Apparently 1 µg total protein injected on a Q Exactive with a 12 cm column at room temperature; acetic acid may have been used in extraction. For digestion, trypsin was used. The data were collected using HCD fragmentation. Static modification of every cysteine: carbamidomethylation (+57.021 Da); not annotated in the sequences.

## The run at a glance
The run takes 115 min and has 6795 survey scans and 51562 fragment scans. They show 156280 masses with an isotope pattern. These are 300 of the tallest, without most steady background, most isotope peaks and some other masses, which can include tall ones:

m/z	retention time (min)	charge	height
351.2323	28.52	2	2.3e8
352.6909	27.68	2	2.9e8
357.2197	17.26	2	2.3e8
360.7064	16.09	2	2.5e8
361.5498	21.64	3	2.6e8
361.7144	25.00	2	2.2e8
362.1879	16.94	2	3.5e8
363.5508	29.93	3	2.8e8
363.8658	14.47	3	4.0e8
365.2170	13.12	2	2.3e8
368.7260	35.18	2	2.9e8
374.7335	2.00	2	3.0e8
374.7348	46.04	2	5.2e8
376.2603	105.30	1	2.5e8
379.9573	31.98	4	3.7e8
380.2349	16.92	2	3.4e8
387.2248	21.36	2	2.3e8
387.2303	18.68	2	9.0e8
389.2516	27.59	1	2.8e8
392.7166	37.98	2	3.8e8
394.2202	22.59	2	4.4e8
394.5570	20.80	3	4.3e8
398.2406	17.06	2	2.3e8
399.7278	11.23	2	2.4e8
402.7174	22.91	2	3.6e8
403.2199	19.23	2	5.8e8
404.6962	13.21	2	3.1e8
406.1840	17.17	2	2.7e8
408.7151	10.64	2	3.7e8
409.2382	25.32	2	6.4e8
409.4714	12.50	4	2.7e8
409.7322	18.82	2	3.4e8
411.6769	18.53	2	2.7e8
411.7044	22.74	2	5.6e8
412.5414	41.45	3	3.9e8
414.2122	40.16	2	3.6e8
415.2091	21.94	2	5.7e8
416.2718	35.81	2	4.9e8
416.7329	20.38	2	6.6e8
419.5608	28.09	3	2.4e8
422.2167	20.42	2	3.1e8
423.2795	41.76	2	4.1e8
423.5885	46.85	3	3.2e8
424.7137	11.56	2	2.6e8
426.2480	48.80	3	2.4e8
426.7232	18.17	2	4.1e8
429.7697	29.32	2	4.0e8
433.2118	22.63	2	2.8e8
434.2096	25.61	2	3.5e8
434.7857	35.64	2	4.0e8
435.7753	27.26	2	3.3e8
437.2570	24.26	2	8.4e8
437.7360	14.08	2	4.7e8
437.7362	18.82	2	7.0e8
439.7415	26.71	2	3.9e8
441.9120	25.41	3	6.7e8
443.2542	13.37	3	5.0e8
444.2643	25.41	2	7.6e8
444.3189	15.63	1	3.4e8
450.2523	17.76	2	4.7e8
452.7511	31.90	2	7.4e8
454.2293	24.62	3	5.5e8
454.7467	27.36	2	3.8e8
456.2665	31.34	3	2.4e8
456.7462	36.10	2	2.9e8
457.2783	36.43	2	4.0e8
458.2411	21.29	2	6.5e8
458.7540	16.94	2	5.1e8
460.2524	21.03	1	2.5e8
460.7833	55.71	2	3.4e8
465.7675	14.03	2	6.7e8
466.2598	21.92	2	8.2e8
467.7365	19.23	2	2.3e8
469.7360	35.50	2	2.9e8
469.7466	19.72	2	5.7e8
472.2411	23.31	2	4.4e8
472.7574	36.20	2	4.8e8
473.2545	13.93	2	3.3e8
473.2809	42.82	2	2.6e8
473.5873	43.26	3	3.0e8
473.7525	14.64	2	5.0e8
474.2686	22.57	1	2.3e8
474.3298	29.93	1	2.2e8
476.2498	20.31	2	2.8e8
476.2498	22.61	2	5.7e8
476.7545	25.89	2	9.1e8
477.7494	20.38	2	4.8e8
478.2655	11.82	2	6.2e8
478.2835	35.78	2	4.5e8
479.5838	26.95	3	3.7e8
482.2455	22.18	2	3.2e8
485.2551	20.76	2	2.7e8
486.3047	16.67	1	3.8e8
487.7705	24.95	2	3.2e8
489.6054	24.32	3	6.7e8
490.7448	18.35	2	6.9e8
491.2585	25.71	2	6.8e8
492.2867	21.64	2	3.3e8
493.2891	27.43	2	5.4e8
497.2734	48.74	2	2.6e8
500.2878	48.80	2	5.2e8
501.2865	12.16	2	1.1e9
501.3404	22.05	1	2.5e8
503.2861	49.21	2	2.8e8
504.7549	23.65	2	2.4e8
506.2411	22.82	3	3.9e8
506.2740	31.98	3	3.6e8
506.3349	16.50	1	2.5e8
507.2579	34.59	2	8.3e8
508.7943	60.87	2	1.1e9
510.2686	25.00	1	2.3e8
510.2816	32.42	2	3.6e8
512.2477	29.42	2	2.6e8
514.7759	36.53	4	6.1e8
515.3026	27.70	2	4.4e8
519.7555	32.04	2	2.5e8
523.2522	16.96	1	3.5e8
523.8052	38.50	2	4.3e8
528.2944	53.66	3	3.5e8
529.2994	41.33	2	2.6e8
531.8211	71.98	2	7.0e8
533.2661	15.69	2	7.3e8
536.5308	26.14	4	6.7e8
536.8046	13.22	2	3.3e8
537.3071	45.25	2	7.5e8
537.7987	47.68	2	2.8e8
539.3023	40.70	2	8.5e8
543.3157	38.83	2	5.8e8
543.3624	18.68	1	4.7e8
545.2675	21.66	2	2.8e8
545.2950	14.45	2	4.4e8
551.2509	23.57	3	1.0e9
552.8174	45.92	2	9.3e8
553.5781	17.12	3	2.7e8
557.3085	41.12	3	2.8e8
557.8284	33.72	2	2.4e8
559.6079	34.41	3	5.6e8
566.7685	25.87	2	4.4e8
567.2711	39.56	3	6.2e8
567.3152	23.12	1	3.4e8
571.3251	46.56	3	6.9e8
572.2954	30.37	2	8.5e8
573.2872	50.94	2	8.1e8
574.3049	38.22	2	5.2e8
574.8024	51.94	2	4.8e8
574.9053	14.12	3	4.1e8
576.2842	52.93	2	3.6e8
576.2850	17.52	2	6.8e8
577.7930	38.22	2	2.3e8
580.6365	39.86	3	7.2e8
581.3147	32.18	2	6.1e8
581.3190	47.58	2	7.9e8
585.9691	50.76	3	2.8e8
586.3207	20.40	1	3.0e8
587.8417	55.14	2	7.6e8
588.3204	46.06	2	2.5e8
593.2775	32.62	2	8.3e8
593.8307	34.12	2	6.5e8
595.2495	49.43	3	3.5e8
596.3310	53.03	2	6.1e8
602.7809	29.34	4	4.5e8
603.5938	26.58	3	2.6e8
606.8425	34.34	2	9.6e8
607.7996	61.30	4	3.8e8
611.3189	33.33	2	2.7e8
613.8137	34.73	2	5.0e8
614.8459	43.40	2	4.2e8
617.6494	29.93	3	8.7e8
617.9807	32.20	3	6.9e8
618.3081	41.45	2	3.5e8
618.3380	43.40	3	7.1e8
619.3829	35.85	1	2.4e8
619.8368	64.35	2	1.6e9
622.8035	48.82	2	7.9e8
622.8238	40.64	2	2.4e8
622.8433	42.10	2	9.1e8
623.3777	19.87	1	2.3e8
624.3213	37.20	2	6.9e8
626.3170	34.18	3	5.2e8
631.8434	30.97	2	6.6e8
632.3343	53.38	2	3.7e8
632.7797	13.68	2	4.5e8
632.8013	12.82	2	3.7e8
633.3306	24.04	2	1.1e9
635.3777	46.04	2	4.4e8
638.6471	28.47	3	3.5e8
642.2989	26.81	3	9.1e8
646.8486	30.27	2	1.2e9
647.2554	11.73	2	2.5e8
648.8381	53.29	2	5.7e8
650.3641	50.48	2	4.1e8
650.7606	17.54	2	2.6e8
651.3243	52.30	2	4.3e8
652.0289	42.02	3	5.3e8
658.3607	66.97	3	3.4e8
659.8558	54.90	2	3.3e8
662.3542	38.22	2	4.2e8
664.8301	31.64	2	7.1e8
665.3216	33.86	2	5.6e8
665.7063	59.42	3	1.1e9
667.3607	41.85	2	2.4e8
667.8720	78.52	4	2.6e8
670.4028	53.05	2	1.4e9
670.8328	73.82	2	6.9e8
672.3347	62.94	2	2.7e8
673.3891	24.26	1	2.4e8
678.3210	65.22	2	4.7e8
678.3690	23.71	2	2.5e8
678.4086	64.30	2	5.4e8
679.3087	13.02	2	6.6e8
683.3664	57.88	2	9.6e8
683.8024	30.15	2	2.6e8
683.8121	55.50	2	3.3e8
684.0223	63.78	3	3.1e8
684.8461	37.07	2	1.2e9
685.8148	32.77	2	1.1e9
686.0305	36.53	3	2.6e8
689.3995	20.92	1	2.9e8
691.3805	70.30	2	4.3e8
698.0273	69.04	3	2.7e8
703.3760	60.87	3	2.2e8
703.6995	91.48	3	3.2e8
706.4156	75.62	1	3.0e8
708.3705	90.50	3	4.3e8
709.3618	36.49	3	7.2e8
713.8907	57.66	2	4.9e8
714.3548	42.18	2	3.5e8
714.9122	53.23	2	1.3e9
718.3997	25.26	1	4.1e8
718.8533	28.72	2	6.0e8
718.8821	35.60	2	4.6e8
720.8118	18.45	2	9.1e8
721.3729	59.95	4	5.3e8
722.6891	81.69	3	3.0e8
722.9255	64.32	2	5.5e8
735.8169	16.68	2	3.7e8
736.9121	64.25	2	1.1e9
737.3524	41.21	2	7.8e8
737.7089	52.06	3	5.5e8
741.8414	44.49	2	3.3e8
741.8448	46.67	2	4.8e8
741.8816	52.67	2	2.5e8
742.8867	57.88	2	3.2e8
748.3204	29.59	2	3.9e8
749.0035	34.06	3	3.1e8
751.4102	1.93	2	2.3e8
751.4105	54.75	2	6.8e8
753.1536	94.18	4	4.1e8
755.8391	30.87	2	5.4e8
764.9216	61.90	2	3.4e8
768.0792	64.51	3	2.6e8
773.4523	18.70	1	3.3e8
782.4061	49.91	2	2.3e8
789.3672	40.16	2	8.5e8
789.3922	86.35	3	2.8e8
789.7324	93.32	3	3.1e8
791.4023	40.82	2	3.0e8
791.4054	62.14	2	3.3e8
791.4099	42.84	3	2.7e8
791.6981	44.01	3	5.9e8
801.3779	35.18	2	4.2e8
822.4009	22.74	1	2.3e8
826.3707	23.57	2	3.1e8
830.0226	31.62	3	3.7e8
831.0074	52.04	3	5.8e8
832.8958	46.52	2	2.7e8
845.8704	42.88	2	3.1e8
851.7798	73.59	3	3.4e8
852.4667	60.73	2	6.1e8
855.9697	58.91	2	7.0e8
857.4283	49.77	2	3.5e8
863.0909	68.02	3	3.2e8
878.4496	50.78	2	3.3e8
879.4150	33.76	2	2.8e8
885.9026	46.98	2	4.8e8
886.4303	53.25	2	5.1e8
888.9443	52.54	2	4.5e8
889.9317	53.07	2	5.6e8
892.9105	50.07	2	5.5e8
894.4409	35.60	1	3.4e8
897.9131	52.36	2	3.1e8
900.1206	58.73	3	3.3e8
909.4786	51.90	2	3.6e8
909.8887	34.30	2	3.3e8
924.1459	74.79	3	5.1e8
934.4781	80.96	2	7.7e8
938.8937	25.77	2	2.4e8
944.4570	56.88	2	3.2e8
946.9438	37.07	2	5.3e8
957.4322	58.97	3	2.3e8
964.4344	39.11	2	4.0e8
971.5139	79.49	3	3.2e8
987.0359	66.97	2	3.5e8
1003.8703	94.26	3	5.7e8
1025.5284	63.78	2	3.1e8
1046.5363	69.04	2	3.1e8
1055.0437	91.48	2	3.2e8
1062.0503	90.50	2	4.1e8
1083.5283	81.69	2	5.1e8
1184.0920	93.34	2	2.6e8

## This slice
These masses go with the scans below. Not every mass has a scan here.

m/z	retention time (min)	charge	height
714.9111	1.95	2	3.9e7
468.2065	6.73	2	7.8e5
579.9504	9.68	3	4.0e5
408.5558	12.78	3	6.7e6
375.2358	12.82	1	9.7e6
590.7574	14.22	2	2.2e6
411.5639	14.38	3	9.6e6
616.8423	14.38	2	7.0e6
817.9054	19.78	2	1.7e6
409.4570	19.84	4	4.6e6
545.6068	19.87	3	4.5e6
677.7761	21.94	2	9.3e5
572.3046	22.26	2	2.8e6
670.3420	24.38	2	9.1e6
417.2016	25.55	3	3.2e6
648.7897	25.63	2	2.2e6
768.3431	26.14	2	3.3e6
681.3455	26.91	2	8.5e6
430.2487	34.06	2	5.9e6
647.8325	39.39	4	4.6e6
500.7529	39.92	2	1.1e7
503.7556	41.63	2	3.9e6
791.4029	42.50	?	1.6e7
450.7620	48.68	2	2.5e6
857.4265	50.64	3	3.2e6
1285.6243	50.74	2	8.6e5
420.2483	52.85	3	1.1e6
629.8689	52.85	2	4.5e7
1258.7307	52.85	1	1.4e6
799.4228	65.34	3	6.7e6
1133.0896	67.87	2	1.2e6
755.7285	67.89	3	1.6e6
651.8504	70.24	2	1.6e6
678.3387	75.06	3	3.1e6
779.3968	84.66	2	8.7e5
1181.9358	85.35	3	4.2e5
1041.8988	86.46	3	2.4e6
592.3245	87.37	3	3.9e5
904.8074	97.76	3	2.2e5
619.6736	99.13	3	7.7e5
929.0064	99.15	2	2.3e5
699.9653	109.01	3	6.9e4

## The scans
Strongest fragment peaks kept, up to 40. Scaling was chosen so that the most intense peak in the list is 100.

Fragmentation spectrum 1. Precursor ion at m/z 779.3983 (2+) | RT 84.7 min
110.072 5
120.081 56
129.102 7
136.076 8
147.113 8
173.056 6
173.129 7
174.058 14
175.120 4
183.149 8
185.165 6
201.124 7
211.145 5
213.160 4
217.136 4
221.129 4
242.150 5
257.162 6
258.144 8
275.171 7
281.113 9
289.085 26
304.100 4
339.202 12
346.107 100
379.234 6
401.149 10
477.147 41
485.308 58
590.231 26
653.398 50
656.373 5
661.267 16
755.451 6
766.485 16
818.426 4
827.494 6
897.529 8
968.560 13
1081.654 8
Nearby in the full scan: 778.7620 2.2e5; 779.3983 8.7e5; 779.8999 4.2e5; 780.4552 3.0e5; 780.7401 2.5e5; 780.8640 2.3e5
Ranking:
  (ac)-MDGMIAMLPAPLQK (confidence 0.99)
Peak identities:
129.102	y1-18
147.113	y1
173.056	internal DG
174.058	b1
183.149	internal LP-28
211.145	internal LP
242.150	internal LQ
257.162	y2-18
258.144	y2-17
275.171	y2
289.085	b2
339.202	internal PLQ
346.107	b3
379.234	internal LPAP
477.147	b4
485.308	y4
590.231	b5
653.398	y6
661.267	b6
766.485	y7
897.529	y8
968.560	y9
1081.654	y10

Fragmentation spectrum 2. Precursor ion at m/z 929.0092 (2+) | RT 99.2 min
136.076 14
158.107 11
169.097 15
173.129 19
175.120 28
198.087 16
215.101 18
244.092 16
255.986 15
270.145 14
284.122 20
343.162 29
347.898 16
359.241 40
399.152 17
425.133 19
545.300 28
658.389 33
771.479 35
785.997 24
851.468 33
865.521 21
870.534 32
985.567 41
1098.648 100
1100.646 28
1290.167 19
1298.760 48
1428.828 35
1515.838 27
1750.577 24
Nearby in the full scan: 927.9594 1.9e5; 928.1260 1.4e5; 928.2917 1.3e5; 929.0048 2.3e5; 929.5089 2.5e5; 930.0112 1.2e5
Ranking:
  VDQSESILDVLLADALR (confidence 0.99)
Peak identities:
175.120	y1
215.101	b2
244.092	internal DQ
343.162	b3
359.241	y3
545.300	y5
658.389	y6
771.479	y7
870.534	y8
985.567	y9
1098.648	y10
1298.760	y12

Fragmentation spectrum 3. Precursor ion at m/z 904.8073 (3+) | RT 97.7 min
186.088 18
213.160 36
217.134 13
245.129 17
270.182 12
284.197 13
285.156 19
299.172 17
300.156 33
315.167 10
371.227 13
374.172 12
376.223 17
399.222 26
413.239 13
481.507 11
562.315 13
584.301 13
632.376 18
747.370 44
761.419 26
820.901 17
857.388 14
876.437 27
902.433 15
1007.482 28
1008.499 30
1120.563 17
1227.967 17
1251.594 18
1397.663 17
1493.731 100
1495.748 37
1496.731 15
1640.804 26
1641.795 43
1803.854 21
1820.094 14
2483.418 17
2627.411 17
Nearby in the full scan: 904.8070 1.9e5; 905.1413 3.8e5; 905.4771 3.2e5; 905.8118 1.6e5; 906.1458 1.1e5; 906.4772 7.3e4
Ranking:
  VLGELGQVLYFPFELMDEESIRK (confidence 0.99)
Peak identities:
186.088	internal GQ
213.160	b2
217.134	internal FP-28
245.129	internal FP
270.182	b3
285.156	internal GQV
299.172	internal LGQ
300.156	internal LGE
371.227	a4
374.172	internal PFE
376.223	internal VLY
399.222	b4
413.239	internal LGEL
632.376	y5
747.370	y12^2
761.419	y6
820.901	y13^2
876.437	y7
902.433	y14^2
1007.482	y8
1008.499	y16^2
1120.563	y9
1493.731	y12
1640.804	y13
1641.795	y13+i
1803.854	y14

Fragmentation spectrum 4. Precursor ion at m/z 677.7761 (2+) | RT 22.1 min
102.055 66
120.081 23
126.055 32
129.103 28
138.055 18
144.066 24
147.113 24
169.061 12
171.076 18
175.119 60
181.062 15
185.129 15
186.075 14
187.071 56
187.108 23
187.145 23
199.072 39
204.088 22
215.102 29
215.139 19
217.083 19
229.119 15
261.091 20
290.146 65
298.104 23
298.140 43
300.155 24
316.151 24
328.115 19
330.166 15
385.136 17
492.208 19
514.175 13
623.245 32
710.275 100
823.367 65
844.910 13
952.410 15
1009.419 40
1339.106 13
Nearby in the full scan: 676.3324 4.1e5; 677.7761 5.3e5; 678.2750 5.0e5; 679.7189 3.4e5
Ranking:
  ESEGELSMSDDR (confidence 0.99)
Peak identities:
102.055	a1
169.061	internal EG-18
175.119	y1
187.071	internal EG
199.072	b2-18
217.083	b2
290.146	y2
300.155	internal GEL
328.115	b3-18
330.166	internal ELS
385.136	b4-18
492.208	y4
514.175	b5-18
623.245	y5
710.275	y6
823.367	y7
952.410	y8
1009.419	y9

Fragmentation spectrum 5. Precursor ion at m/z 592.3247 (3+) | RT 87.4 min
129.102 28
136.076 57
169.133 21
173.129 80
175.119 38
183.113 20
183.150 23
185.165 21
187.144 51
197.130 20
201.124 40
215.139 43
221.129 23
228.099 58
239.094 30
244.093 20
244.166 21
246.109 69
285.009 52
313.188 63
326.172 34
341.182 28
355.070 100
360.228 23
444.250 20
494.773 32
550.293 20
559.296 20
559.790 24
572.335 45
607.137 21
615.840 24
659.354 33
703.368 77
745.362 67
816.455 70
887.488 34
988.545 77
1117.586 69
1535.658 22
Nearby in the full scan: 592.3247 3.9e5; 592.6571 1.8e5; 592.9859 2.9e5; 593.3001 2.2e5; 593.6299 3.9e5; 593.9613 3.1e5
Ranking:
  SGTLVSIETALMHFIR (confidence 0.99)
Peak identities:
173.129	internal SI-28
175.119	y1
183.113	internal SI-18
187.144	internal TL-28
197.130	internal TL-18
201.124	internal SI
215.139	internal TL
228.099	b3-18
246.109	b3
341.182	b4-18
444.250	y7^2
494.773	y8^2
550.293	y9-18^2
559.296	y9^2
572.335	y4
615.840	y10^2
659.354	y11^2
703.368	y5
816.455	y6
887.488	y7
988.545	y8
1117.586	y9

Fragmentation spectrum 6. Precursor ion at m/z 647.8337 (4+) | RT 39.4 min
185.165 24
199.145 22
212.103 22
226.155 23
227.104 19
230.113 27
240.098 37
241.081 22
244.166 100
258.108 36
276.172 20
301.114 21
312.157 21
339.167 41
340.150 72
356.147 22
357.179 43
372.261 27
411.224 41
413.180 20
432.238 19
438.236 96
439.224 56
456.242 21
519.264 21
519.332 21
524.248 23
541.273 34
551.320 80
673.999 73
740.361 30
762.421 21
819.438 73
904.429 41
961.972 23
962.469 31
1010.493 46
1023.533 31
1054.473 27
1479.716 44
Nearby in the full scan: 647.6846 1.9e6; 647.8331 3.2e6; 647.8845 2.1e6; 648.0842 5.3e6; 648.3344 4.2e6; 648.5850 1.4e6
Ranking:
  QEVVIPSNNKPEETGFGDQFKPK (confidence 0.99)
Peak identities:
199.145	internal VV
226.155	y2-18
227.104	internal PE
230.113	a2
240.098	b2-18
241.081	b2-17
244.166	y2
258.108	b2
276.172	internal FK
301.114	internal GDQ
339.167	b3-18
340.150	b3-17
356.147	internal PEE
357.179	b3
372.261	y3
413.180	internal PSNN
438.236	b4-18
439.224	b4-17
456.242	b4
519.332	y4
541.273	internal PSNNK
551.320	b5-18
673.999	y18^3
740.361	y13^2
762.421	y6
819.438	y7
961.972	y17^2
962.469	b18-18^2
1010.493	y18^2
1023.533	y9
1479.716	y13

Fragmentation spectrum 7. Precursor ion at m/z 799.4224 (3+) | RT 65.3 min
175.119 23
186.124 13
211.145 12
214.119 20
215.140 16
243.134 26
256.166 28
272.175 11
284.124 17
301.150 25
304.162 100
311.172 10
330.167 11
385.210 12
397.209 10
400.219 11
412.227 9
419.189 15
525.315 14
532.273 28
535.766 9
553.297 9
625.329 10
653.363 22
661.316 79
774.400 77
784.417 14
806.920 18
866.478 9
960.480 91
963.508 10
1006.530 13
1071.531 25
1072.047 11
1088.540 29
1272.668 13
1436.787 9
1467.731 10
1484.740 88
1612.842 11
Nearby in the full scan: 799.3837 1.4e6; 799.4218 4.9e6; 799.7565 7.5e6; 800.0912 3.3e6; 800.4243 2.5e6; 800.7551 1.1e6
Ranking:
  AALESVNVKPDALQWIEIDER (confidence 0.99)
Peak identities:
175.119	y1
186.124	internal VN-28
214.119	internal VN
215.140	internal LE-28
243.134	internal LE
256.166	b3
284.124	internal PDA
301.150	internal SVN
304.162	y2
330.167	internal LES
385.210	b4
397.209	internal PDAL
400.219	internal SVNV
419.189	y3
532.273	y4
535.766	y8-18^2
553.297	b6-18
661.316	y5
774.400	y6
784.417	b8
806.920	y13^2
960.480	y7
1006.530	y17^2
1088.540	y8
1272.668	y10
1436.787	b14
1484.740	y12
1612.842	y13

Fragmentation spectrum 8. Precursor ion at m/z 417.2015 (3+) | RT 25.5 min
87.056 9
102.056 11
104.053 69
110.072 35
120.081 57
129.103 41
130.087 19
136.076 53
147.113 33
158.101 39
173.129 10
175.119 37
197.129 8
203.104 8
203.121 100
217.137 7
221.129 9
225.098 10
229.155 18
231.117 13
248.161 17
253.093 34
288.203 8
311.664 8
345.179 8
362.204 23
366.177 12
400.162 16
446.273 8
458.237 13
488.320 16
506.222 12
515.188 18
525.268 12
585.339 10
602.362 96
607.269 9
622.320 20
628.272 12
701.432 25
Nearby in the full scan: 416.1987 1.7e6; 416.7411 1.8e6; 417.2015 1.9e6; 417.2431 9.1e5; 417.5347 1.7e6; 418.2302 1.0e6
Ranking:
  LDHFDPYNTK (confidence 0.99)
Peak identities:
87.056	imm(N)
110.072	imm(H)
120.081	imm(F)
129.103	y1-18
130.087	y1-17
136.076	imm(Y)
147.113	y1
248.161	y2
311.664	y5^2
345.179	y3-17
362.204	y3
366.177	b3
400.162	internal DHF
515.188	internal DHFD
525.268	y4
622.320	y5
628.272	b5

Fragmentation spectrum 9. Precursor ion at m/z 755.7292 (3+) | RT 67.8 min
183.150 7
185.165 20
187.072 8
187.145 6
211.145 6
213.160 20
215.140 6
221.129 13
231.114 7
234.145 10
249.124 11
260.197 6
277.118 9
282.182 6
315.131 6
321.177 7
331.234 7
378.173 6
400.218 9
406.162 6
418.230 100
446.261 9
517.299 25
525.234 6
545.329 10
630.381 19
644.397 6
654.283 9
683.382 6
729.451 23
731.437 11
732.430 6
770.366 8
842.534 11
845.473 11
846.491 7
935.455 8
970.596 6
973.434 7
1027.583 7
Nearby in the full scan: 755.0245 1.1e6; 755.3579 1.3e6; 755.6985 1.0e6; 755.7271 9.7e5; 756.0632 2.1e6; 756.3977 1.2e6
Ranking:
  FTFEEPLASSGEQLVIVPSSK (confidence 0.99)
Peak identities:
183.150	internal PL-28
185.165	internal LV-28
187.072	internal GE
211.145	internal PL
213.160	internal LV
221.129	a2
231.114	b2-18
234.145	y2
249.124	b2
277.118	internal FE
282.182	internal PLA
315.131	internal GEQ
321.177	y3
400.218	y4-18
406.162	internal FEE
418.230	y4
517.299	y5
525.234	b4
630.381	y6
654.283	b5
729.451	y7
842.534	y8
935.455	b8
970.596	y9

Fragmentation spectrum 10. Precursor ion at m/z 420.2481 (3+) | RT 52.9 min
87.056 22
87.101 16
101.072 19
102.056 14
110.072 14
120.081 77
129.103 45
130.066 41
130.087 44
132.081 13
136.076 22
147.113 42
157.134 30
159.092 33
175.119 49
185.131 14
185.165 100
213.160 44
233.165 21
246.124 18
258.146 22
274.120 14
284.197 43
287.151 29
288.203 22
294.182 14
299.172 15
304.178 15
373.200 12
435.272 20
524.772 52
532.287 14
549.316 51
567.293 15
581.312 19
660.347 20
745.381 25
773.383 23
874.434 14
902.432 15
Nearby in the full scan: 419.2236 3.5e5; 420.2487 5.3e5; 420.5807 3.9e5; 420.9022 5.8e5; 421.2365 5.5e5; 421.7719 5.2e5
Ranking:
  IVALNAQNFLR (confidence 0.99)
Peak identities:
87.056	imm(N)
101.072	imm(Q)
120.081	imm(F)
175.119	y1
185.165	a2
213.160	b2
284.197	b3
288.203	y2
299.172	internal ALN
435.272	y3
532.287	y4-17
549.316	y4
660.347	y5-17

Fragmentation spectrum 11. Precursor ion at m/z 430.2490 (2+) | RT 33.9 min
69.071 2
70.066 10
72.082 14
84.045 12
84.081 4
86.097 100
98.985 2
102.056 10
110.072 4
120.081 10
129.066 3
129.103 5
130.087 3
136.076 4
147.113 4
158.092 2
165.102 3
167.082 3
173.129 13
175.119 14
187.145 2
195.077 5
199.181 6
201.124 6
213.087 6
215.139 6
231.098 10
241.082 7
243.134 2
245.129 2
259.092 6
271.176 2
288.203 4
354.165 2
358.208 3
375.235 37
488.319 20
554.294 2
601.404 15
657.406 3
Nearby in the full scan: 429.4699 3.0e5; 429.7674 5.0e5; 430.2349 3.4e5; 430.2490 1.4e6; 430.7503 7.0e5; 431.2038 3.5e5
Ranking:
  EELISIR (confidence 0.98)
Peak identities:
84.045	imm(E-18)
86.097	imm(L/I)
102.056	a1
158.092	y1-17
173.129	internal IS-28
175.119	y1
201.124	internal IS
215.139	internal EL-28
231.098	a2
241.082	b2-18
243.134	internal EL
259.092	b2
271.176	y2-17
288.203	y2
354.165	b3-18
358.208	y3-17
375.235	y3
488.319	y4
601.404	y5

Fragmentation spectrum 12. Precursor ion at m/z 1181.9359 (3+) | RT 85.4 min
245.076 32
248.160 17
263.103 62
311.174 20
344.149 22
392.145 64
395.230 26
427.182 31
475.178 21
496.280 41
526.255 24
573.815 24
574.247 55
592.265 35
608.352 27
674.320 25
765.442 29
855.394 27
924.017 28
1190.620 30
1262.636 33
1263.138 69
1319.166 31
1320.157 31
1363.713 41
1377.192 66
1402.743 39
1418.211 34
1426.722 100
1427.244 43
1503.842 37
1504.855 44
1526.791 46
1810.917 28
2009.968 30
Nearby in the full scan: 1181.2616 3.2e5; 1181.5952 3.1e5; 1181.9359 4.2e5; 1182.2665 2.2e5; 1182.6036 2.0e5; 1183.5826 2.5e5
Ranking:
  FDEVTVVDIFNSN(deam)DSENLSLIGRPDLGVTFTK isolated at M+1 (confidence 0.30)
  FDEVTVVDIFN(deam)SNDSENLSLIGRPDLGVTFTK isolated at M+1 (confidence 0.25)
  FDEVTVVDIFNSNDSEN(deam)LSLIGRPDLGVTFTK isolated at M+1 (confidence 0.25)
  FDEVTVVDIFNSNDSENLSLIGRPDLGVTFTK isolated at M+2 (confidence 0.05)
Peak identities, taking the likeliest candidate:
245.076	internal DE
248.160	y2
263.103	b2
344.149	internal DEV
392.145	b3
395.230	y3
496.280	y4
574.247	b5-18
592.265	b5
765.442	y7
1263.138	y23^2
1377.192	y25^2
1418.211	y26-17^2
1426.722	y26^2
1503.842	y14
1504.855	y14+i
1526.791	y28^2

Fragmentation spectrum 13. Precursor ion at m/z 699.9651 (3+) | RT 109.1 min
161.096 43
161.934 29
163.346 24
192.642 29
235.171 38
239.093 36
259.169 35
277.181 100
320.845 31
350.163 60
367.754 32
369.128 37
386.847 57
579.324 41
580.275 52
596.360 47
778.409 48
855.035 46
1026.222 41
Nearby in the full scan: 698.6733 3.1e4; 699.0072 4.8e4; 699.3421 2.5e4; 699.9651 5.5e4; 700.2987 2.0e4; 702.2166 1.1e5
Ranking: none found

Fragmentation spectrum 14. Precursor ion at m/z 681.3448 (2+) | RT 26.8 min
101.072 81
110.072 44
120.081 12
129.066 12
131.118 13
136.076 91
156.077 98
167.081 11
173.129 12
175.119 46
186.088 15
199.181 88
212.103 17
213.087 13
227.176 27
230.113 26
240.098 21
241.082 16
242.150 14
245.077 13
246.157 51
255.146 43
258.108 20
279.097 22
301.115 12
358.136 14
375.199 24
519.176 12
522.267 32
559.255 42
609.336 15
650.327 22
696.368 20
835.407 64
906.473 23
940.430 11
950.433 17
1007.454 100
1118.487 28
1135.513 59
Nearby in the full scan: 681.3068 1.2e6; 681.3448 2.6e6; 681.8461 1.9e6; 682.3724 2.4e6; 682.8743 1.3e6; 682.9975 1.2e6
Ranking:
  ILQGDGQQFEAR (confidence 0.99)
Peak identities:
101.072	imm(Q)
120.081	imm(F)
175.119	y1
186.088	internal QG
199.181	a2
227.176	b2
242.150	internal LQ
246.157	y2
301.115	internal QGD
358.136	internal QGDG
375.199	y3
522.267	y4
559.255	y10-18^2
650.327	y5
835.407	y7
950.433	y8
1007.454	y9
1118.487	y10-17
1135.513	y10

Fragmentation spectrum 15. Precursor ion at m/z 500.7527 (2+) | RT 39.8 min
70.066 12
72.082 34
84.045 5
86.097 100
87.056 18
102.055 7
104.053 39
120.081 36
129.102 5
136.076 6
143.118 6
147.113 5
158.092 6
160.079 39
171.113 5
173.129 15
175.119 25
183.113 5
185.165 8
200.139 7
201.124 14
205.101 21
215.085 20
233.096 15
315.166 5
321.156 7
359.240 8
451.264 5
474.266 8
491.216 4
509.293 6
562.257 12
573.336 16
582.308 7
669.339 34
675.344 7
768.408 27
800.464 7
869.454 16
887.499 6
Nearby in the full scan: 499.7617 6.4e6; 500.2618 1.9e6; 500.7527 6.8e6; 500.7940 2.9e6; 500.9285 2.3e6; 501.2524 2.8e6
Ranking:
  MTVSMLYR (confidence 0.99)
Peak identities:
72.082	imm(V)
86.097	imm(L/I)
104.053	imm(M)
136.076	imm(Y)
158.092	y1-17
173.129	internal TV-28
175.119	y1
183.113	internal TV-18
201.124	internal TV
205.101	a2
215.085	b2-18
233.096	b2
321.156	y2-17
451.264	y3
582.308	y4
669.339	y5
768.408	y6
869.454	y7

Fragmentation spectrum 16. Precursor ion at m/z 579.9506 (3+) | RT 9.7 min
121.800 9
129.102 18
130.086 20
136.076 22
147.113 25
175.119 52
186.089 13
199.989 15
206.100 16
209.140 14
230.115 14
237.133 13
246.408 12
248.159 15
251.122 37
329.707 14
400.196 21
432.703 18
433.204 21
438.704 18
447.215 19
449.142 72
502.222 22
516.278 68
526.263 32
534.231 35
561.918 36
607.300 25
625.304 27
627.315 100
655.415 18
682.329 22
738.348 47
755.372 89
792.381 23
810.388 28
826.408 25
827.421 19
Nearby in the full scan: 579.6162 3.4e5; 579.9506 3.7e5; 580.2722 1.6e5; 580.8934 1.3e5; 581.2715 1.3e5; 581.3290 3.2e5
Ranking:
  ENRPQGQTAQTSTYR isolated at M+1 (confidence 0.99)
Peak identities:
136.076	imm(Y)
175.119	y1
186.089	internal QG
230.115	internal QT
400.196	b3
447.215	b8-18^2
526.263	y4
607.300	b5-18
625.304	b5
627.315	y5
682.329	b6
738.348	y6-17
755.372	y6
792.381	b7-18
810.388	b7
826.408	y7

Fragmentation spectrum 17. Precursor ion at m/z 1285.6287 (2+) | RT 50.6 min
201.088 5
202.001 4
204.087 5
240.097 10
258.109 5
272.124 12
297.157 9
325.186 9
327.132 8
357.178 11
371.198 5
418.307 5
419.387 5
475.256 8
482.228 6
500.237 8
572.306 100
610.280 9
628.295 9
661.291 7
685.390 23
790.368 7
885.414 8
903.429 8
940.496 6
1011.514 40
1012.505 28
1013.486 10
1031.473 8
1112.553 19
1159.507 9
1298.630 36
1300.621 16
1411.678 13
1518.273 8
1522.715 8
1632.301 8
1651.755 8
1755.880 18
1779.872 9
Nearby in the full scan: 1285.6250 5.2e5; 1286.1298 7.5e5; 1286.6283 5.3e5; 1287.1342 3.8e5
Ranking:
  EAAVEQFQQQIGETPNDLPAQEK (confidence 0.99)
Peak identities:
201.088	b2
240.097	internal EQ-18
258.109	internal EQ
272.124	b3
297.157	internal PAQ
327.132	internal PND
357.178	internal VEQ
371.198	b4
475.256	y4
482.228	b5-18
500.237	b5
572.306	y5
610.280	b6-18
628.295	b6
685.390	y6
885.414	b8-18
903.429	b8
1011.514	y9
1013.486	b9-18
1031.473	b9
1112.553	y10
1298.630	y12

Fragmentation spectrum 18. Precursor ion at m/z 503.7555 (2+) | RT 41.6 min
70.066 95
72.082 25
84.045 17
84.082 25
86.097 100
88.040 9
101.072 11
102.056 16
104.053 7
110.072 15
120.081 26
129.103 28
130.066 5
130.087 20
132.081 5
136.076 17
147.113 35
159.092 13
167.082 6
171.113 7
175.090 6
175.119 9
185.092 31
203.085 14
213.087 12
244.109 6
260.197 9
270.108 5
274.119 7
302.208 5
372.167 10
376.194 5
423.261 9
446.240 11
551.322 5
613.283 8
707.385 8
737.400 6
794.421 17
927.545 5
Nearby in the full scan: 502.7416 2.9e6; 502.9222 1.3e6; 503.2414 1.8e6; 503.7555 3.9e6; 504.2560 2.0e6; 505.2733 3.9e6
Ranking:
  DPGWQYLK (confidence 0.99)
Peak identities:
70.066	imm(P)
84.045	imm(Q-17)
84.082	imm(K-17)
86.097	imm(L/I)
88.040	a1
101.072	imm(Q)
129.103	y1-18
130.087	y1-17
136.076	imm(Y)
147.113	y1
159.092	imm(W)
185.092	a2
213.087	b2
244.109	internal GW
260.197	y2
270.108	b3
372.167	internal GWQ
423.261	y3
446.240	y7^2
551.322	y4
737.400	y5
794.421	y6

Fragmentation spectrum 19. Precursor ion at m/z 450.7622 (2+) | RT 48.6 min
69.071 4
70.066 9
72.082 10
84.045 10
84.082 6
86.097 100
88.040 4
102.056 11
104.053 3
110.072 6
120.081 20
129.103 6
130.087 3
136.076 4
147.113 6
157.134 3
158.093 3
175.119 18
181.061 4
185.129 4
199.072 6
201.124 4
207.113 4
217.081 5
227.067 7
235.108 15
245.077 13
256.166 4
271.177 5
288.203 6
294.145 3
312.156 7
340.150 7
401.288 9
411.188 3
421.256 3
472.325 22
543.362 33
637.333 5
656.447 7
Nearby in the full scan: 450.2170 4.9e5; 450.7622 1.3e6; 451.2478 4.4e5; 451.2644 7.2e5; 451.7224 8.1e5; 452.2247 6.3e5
Ranking:
  EDIAALLR (confidence 0.99)
Peak identities:
84.045	imm(E-18)
86.097	imm(L/I)
88.040	imm(D)
102.056	a1
157.134	internal IA-28
158.093	y1-17
175.119	y1
185.129	internal IA
217.081	a2
227.067	b2-18
245.077	b2
256.166	internal IAA
271.177	y2-17
288.203	y2
340.150	b3-18
401.288	y3
411.188	b4-18
472.325	y4
543.362	y5
656.447	y6

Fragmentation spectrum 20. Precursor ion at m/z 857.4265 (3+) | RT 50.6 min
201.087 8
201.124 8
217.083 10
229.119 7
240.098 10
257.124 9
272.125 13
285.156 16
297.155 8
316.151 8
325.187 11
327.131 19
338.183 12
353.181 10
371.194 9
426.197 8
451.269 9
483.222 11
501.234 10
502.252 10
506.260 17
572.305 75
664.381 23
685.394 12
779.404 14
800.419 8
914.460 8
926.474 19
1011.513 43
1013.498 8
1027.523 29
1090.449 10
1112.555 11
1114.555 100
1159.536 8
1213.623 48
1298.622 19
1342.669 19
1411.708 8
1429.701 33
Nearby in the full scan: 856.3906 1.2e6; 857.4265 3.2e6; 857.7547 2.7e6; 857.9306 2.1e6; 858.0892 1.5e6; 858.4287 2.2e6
The same neutral mass as scan 17, at another charge and at about the same time. Recurring here: scan 17's b2, b3, b4, y5, y6, y9, y10 and y12.
Ranking:
  EAAVEQFQQQIGETPNDLPAQEK (confidence 0.90)
Peak identities:
201.087	b2
272.125	b3
297.155	internal PAQ
327.131	internal PND
353.181	b4-18
371.194	b4
426.197	internal PAQE
506.260	y9^2
572.305	y5
685.394	y6
800.419	y7
914.460	y8
1011.513	y9
1112.555	y10
1159.536	b10
1298.622	y12
1411.708	y13
Probably co-isolated: VGQSEVSTFDNVIYR, charge 2, m/z 857.43; its peaks: b3 285.156, y2 338.183, y3 451.269, b5 501.234, y5 664.381, y6 779.404, y7 926.474, y8 1027.523, y9 1114.555, y10 1213.623, y11 1342.669, y12 1429.701

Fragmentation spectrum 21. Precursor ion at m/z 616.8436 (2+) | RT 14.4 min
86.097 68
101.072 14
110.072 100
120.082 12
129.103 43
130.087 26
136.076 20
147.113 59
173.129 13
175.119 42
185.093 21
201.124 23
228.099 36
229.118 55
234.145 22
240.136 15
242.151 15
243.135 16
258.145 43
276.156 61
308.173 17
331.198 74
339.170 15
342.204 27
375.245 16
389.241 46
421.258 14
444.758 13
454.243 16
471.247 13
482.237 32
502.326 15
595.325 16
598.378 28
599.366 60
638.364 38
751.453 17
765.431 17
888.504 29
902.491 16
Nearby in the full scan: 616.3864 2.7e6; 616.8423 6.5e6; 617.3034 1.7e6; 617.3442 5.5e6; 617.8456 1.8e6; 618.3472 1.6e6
Ranking:
  GSTVHIGIHPSK (confidence 0.99)
Peak identities:
86.097	imm(L/I)
110.072	imm(H)
129.103	y1-18
130.087	y1-17
147.113	y1
173.129	internal TV-28
185.093	internal PS
201.124	internal TV
228.099	b3-18
234.145	y2
308.173	internal HIG
331.198	y3
421.258	internal HIGI
444.758	y8^2
454.243	a5
482.237	b5
595.325	b6
638.364	y6
751.453	y7
765.431	b8
888.504	y8
902.491	b9

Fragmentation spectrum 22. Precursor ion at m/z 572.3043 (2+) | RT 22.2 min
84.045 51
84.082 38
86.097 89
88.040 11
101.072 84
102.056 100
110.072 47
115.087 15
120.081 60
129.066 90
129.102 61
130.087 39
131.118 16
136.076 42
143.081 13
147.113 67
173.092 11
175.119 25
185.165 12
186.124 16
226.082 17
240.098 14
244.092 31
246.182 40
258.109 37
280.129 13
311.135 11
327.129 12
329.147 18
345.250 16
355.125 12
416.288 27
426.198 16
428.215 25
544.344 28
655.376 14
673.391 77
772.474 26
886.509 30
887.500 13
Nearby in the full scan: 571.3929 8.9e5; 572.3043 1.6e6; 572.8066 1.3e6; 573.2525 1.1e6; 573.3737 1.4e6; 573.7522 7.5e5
Ranking:
  GAENVEQAVVK (confidence 0.99)
Peak identities:
84.045	imm(E-18)
84.082	imm(K-17)
101.072	a2
102.056	imm(E)
129.066	b2
129.102	y1-18
130.087	y1-17
147.113	y1
226.082	internal EN-18
240.098	b3-18
244.092	internal EN
246.182	y2
258.109	b3
311.135	internal EQA-18
329.147	internal EQA
345.250	y3
355.125	b4-17
416.288	y4
428.215	internal VEQA
544.344	y5
655.376	y6-18
673.391	y6
886.509	y8

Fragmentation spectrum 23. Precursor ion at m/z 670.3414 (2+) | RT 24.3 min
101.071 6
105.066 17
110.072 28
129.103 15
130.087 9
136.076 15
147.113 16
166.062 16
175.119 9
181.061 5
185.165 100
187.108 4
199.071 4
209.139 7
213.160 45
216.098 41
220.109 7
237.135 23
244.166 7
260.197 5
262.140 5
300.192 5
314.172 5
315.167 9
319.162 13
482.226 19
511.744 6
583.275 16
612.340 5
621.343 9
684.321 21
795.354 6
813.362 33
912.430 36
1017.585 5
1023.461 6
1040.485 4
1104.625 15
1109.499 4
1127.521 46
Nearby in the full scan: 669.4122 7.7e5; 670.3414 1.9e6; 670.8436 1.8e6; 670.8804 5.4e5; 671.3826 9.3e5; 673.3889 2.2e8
Ranking:
  LVSQVETTYGDK (confidence 0.99)
Peak identities:
101.071	imm(Q)
129.103	y1-18
130.087	y1-17
136.076	imm(Y)
147.113	y1
185.165	a2
187.108	internal VS
213.160	b2
216.098	internal SQ
262.140	y2
300.192	b3
315.167	internal VSQ
319.162	y3
482.226	y4
511.744	y9-18^2
583.275	y5
684.321	y6
795.354	y7-18
813.362	y7
912.430	y8
1023.461	y9-17
1040.485	y9
1127.521	y10

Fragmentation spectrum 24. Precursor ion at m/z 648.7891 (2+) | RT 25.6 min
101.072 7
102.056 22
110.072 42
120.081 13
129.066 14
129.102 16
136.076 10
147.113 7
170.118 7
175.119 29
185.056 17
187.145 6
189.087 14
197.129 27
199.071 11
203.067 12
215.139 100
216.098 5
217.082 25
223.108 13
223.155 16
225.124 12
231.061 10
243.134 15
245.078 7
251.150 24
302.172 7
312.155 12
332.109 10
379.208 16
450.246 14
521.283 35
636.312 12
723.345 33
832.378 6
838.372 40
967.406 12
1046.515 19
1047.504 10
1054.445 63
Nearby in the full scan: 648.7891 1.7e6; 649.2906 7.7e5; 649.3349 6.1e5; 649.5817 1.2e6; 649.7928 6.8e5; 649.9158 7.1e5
Ranking:
  EISEDSDAAGFR (confidence 0.99)
Peak identities:
101.072	internal AG-28
102.056	a1
120.081	imm(F)
129.066	internal AG
175.119	y1
185.056	internal DS-18
189.087	internal SE-28
199.071	internal SE-18
203.067	internal DS
215.139	a2
217.082	internal SE
225.124	b2-18
243.134	b2
245.078	internal ED
302.172	a3
312.155	b3-18
332.109	internal SED
379.208	y3
450.246	y4
521.283	y5
636.312	y6
723.345	y7
838.372	y8
967.406	y9
1054.445	y10

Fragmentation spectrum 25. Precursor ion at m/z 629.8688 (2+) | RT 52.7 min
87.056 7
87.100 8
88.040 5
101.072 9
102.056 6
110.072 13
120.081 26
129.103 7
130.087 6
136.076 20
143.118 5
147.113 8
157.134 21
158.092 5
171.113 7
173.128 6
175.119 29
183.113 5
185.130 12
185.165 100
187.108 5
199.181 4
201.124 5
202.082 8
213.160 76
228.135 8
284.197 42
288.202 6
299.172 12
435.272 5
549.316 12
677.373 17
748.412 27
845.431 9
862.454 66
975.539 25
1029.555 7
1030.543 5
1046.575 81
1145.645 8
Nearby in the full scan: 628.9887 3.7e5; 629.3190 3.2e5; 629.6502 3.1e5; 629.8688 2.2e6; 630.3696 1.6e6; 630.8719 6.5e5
Same neutral mass as scan 10, in a different charge state and at about the same time. The peaks in common include that scan's b2, b3, y1, y2, y3 and y4.
Ranking:
  IVALNAQNFLR (confidence 0.99)
Peak identities:
87.056	imm(N)
101.072	imm(Q)
120.081	imm(F)
143.118	internal VA-28
157.134	internal AL-28
158.092	y1-17
171.113	internal VA
175.119	y1
185.130	internal AL
185.165	a2
213.160	b2
228.135	internal LN
284.197	b3
288.202	y2
299.172	internal ALN
435.272	y3
549.316	y4
677.373	y5
748.412	y6
845.431	y7-17
862.454	y7
975.539	y8
1029.555	y9-17
1046.575	y9
1145.645	y10

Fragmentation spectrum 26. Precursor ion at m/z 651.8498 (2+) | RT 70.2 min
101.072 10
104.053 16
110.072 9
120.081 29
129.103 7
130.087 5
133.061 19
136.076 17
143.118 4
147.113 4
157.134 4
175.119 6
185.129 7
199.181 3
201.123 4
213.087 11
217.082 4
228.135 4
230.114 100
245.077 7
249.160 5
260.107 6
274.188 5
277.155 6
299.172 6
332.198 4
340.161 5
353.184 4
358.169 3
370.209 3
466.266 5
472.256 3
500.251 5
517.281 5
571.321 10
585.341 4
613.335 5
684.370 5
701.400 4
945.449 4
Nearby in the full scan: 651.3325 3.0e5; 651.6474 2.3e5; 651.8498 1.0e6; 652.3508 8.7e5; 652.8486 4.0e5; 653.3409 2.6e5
Ranking:
  LAFANLALMQPN (confidence 0.99)
Peak identities:
101.072	imm(Q)
104.053	imm(M)
120.081	imm(F)
133.061	y1
157.134	a2
185.129	b2
213.087	y2-17
228.135	internal NL
230.114	y2
260.107	internal MQ
299.172	internal ANL
332.198	b3
340.161	y3-18
370.209	internal ANLA
500.251	b5-17
517.281	b5
613.335	b6-17
684.370	b7-17
701.400	b7

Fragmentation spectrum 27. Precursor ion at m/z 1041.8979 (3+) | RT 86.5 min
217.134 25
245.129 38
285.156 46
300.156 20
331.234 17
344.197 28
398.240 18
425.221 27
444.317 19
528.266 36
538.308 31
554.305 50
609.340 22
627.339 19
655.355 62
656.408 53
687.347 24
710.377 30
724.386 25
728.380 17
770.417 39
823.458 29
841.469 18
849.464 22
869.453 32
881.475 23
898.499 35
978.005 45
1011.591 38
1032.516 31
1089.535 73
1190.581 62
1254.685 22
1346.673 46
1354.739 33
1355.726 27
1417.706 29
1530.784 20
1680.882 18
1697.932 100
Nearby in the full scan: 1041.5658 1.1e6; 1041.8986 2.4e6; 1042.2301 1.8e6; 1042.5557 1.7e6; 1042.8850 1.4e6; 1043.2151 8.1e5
Ranking:
  GQVLSVSIDEANLVPFVTNQLQNPDLALK isolated at M+1 (confidence 0.75)
  GQVLSVSIDEAN(deam)LVPFVTNQLQNPDLALK (confidence 0.10)
  another sequence or form (confidence 0.15)
Peak identities, taking the likeliest candidate:
285.156	b3
300.156	internal DLA
331.234	y3
344.197	internal VPF
398.240	b4
444.317	y4
627.339	y11^2
656.408	y6
687.347	internal PFVTNQ
849.464	y15^2
881.475	b9-18
898.499	y8
1011.591	y9
1354.739	y12
1680.882	y15-17
1697.932	y15

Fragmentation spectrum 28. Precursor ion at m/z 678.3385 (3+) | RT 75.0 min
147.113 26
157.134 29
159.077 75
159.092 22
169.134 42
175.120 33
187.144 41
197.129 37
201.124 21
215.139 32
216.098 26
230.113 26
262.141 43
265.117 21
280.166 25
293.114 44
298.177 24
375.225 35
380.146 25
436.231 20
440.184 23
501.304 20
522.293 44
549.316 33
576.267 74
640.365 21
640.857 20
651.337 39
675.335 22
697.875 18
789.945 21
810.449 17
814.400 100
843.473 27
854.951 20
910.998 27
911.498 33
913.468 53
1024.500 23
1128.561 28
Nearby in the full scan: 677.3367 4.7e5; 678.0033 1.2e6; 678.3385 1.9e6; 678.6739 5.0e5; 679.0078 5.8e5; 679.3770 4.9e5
Ranking: unidentified

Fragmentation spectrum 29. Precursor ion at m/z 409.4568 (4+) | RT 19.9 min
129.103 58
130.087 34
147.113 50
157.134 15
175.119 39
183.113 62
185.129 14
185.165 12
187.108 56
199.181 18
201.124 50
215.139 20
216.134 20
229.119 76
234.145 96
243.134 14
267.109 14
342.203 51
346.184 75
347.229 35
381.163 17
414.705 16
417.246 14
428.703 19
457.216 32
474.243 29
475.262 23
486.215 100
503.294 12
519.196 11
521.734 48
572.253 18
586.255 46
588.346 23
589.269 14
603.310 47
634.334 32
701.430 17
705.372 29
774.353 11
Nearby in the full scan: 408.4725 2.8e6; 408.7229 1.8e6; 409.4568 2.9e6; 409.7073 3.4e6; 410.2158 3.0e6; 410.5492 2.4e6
Ranking:
  EVLEHEHDAEVISK (confidence 0.90)
Peak identities:
129.103	y1-18
130.087	y1-17
147.113	y1
201.124	a2
215.139	y4-17^2
216.134	y2-18
229.119	b2
234.145	y2
243.134	internal LE
267.109	internal EH
342.203	b3
347.229	y3
428.703	b7-18^2
486.215	b8-18^2
519.196	internal HEHD
521.734	b9-18^2
586.255	b10-18^2
Probably co-isolated: VEIIANDQGNR, charge 3, m/z 410.21; its peaks: y1 175.119, y3 346.184, y4 474.243, y5 589.269, y7 774.353

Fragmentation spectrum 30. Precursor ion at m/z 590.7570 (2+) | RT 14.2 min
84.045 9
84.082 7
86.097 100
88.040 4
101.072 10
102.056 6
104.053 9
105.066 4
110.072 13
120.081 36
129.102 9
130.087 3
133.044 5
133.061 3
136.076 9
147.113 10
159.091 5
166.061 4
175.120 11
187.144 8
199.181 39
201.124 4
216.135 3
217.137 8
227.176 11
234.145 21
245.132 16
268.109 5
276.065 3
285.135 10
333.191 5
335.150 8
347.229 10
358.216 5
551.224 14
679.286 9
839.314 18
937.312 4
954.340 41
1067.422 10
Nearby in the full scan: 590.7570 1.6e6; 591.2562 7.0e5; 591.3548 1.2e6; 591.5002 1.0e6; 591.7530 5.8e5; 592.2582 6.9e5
Ranking:
  ILDCQSECR (confidence 0.99)
Peak identities:
84.045	imm(E-18)
86.097	imm(L/I)
88.040	imm(D)
101.072	imm(Q)
102.056	imm(E)
133.044	imm(C(cam))
175.120	y1
199.181	a2
227.176	b2
276.065	internal DC
335.150	y2
551.224	y4
679.286	y5
839.314	y6
937.312	y7-17
954.340	y7
1067.422	y8

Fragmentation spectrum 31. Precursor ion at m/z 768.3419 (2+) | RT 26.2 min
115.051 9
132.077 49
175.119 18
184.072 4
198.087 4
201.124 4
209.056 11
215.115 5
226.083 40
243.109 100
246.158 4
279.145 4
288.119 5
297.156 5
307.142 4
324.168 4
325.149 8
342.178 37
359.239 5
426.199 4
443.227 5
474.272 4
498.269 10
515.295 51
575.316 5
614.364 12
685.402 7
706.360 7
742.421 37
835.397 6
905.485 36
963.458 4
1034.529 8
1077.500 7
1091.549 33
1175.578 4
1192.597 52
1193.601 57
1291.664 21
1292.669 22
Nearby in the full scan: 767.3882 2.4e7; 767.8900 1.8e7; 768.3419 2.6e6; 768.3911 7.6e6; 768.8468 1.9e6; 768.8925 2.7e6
Ranking:
  DTNQNQEMTDAIR (confidence 0.90)
Peak identities:
175.119	y1
359.239	y3
474.272	y4
575.316	y5
706.360	y6
835.397	y7
963.458	y8
1077.500	y9

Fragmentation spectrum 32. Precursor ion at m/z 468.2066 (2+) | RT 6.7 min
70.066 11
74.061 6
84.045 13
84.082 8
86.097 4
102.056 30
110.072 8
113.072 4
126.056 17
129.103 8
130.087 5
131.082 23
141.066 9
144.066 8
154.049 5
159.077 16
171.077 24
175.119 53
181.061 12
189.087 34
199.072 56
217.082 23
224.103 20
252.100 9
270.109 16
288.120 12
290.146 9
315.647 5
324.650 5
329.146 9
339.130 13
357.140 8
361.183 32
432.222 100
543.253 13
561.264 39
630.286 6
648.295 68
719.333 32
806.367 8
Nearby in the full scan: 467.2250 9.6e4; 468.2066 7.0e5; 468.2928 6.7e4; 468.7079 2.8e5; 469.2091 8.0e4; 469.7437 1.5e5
Ranking:
  ESASEAADR (confidence 0.99)
Peak identities:
84.045	imm(E-18)
102.056	a1
131.082	internal SA-28
141.066	internal SA-18
159.077	internal SA
175.119	y1
189.087	a2
199.072	b2-18
217.082	b2
270.109	b3-18
288.120	b3
290.146	y2
315.647	y6-18^2
324.650	y6^2
357.140	b4-18
361.183	y3
432.222	y4
543.253	y5-18
561.264	y5
630.286	y6-18
648.295	y6
719.333	y7
806.367	y8

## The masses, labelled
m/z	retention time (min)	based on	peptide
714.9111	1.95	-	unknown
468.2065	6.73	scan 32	ESASEAADR
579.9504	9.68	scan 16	ENRPQGQTAQTSTYR isolated at M+1
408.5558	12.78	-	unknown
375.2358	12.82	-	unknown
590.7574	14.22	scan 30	ILDCQSECR
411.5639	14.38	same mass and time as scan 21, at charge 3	GSTVHIGIHPSK
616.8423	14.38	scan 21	GSTVHIGIHPSK
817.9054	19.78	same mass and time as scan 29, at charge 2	EVLEHEHDAEVISK
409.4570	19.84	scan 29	EVLEHEHDAEVISK
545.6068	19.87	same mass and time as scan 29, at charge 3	EVLEHEHDAEVISK
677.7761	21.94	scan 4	ESEGELSMSDDR
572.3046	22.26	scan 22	GAENVEQAVVK
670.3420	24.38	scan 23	LVSQVETTYGDK
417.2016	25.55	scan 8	LDHFDPYNTK
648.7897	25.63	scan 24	EISEDSDAAGFR
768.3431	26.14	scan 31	DTNQNQEMTDAIR
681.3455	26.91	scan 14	ILQGDGQQFEAR
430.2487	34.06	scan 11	EELISIR
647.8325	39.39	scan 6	QEVVIPSNNKPEETGFGDQFKPK
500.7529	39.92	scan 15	MTVSMLYR
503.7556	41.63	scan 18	DPGWQYLK
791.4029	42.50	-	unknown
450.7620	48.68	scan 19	EDIAALLR
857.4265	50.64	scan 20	EAAVEQFQQQIGETPNDLPAQEK
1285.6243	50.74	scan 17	EAAVEQFQQQIGETPNDLPAQEK
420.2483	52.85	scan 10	IVALNAQNFLR
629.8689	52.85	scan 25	IVALNAQNFLR
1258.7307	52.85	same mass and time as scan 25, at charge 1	IVALNAQNFLR
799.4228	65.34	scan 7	AALESVNVKPDALQWIEIDER
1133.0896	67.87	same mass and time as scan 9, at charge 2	FTFEEPLASSGEQLVIVPSSK
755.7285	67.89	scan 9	FTFEEPLASSGEQLVIVPSSK
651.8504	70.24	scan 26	LAFANLALMQPN
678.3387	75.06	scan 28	unknown
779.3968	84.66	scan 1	(ac)-MDGMIAMLPAPLQK
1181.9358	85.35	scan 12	FDEVTVVDIFNSN(deam)DSENLSLIGRPDLGVTFTK isolated at M+1 (uncertain)
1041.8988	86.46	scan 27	GQVLSVSIDEANLVPFVTNQLQNPDLALK isolated at M+1 (uncertain)
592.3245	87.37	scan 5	SGTLVSIETALMHFIR
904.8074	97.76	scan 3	VLGELGQVLYFPFELMDEESIRK
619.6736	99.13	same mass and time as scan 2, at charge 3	VDQSESILDVLLADALR
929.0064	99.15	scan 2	VDQSESILDVLLADALR
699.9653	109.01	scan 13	unknown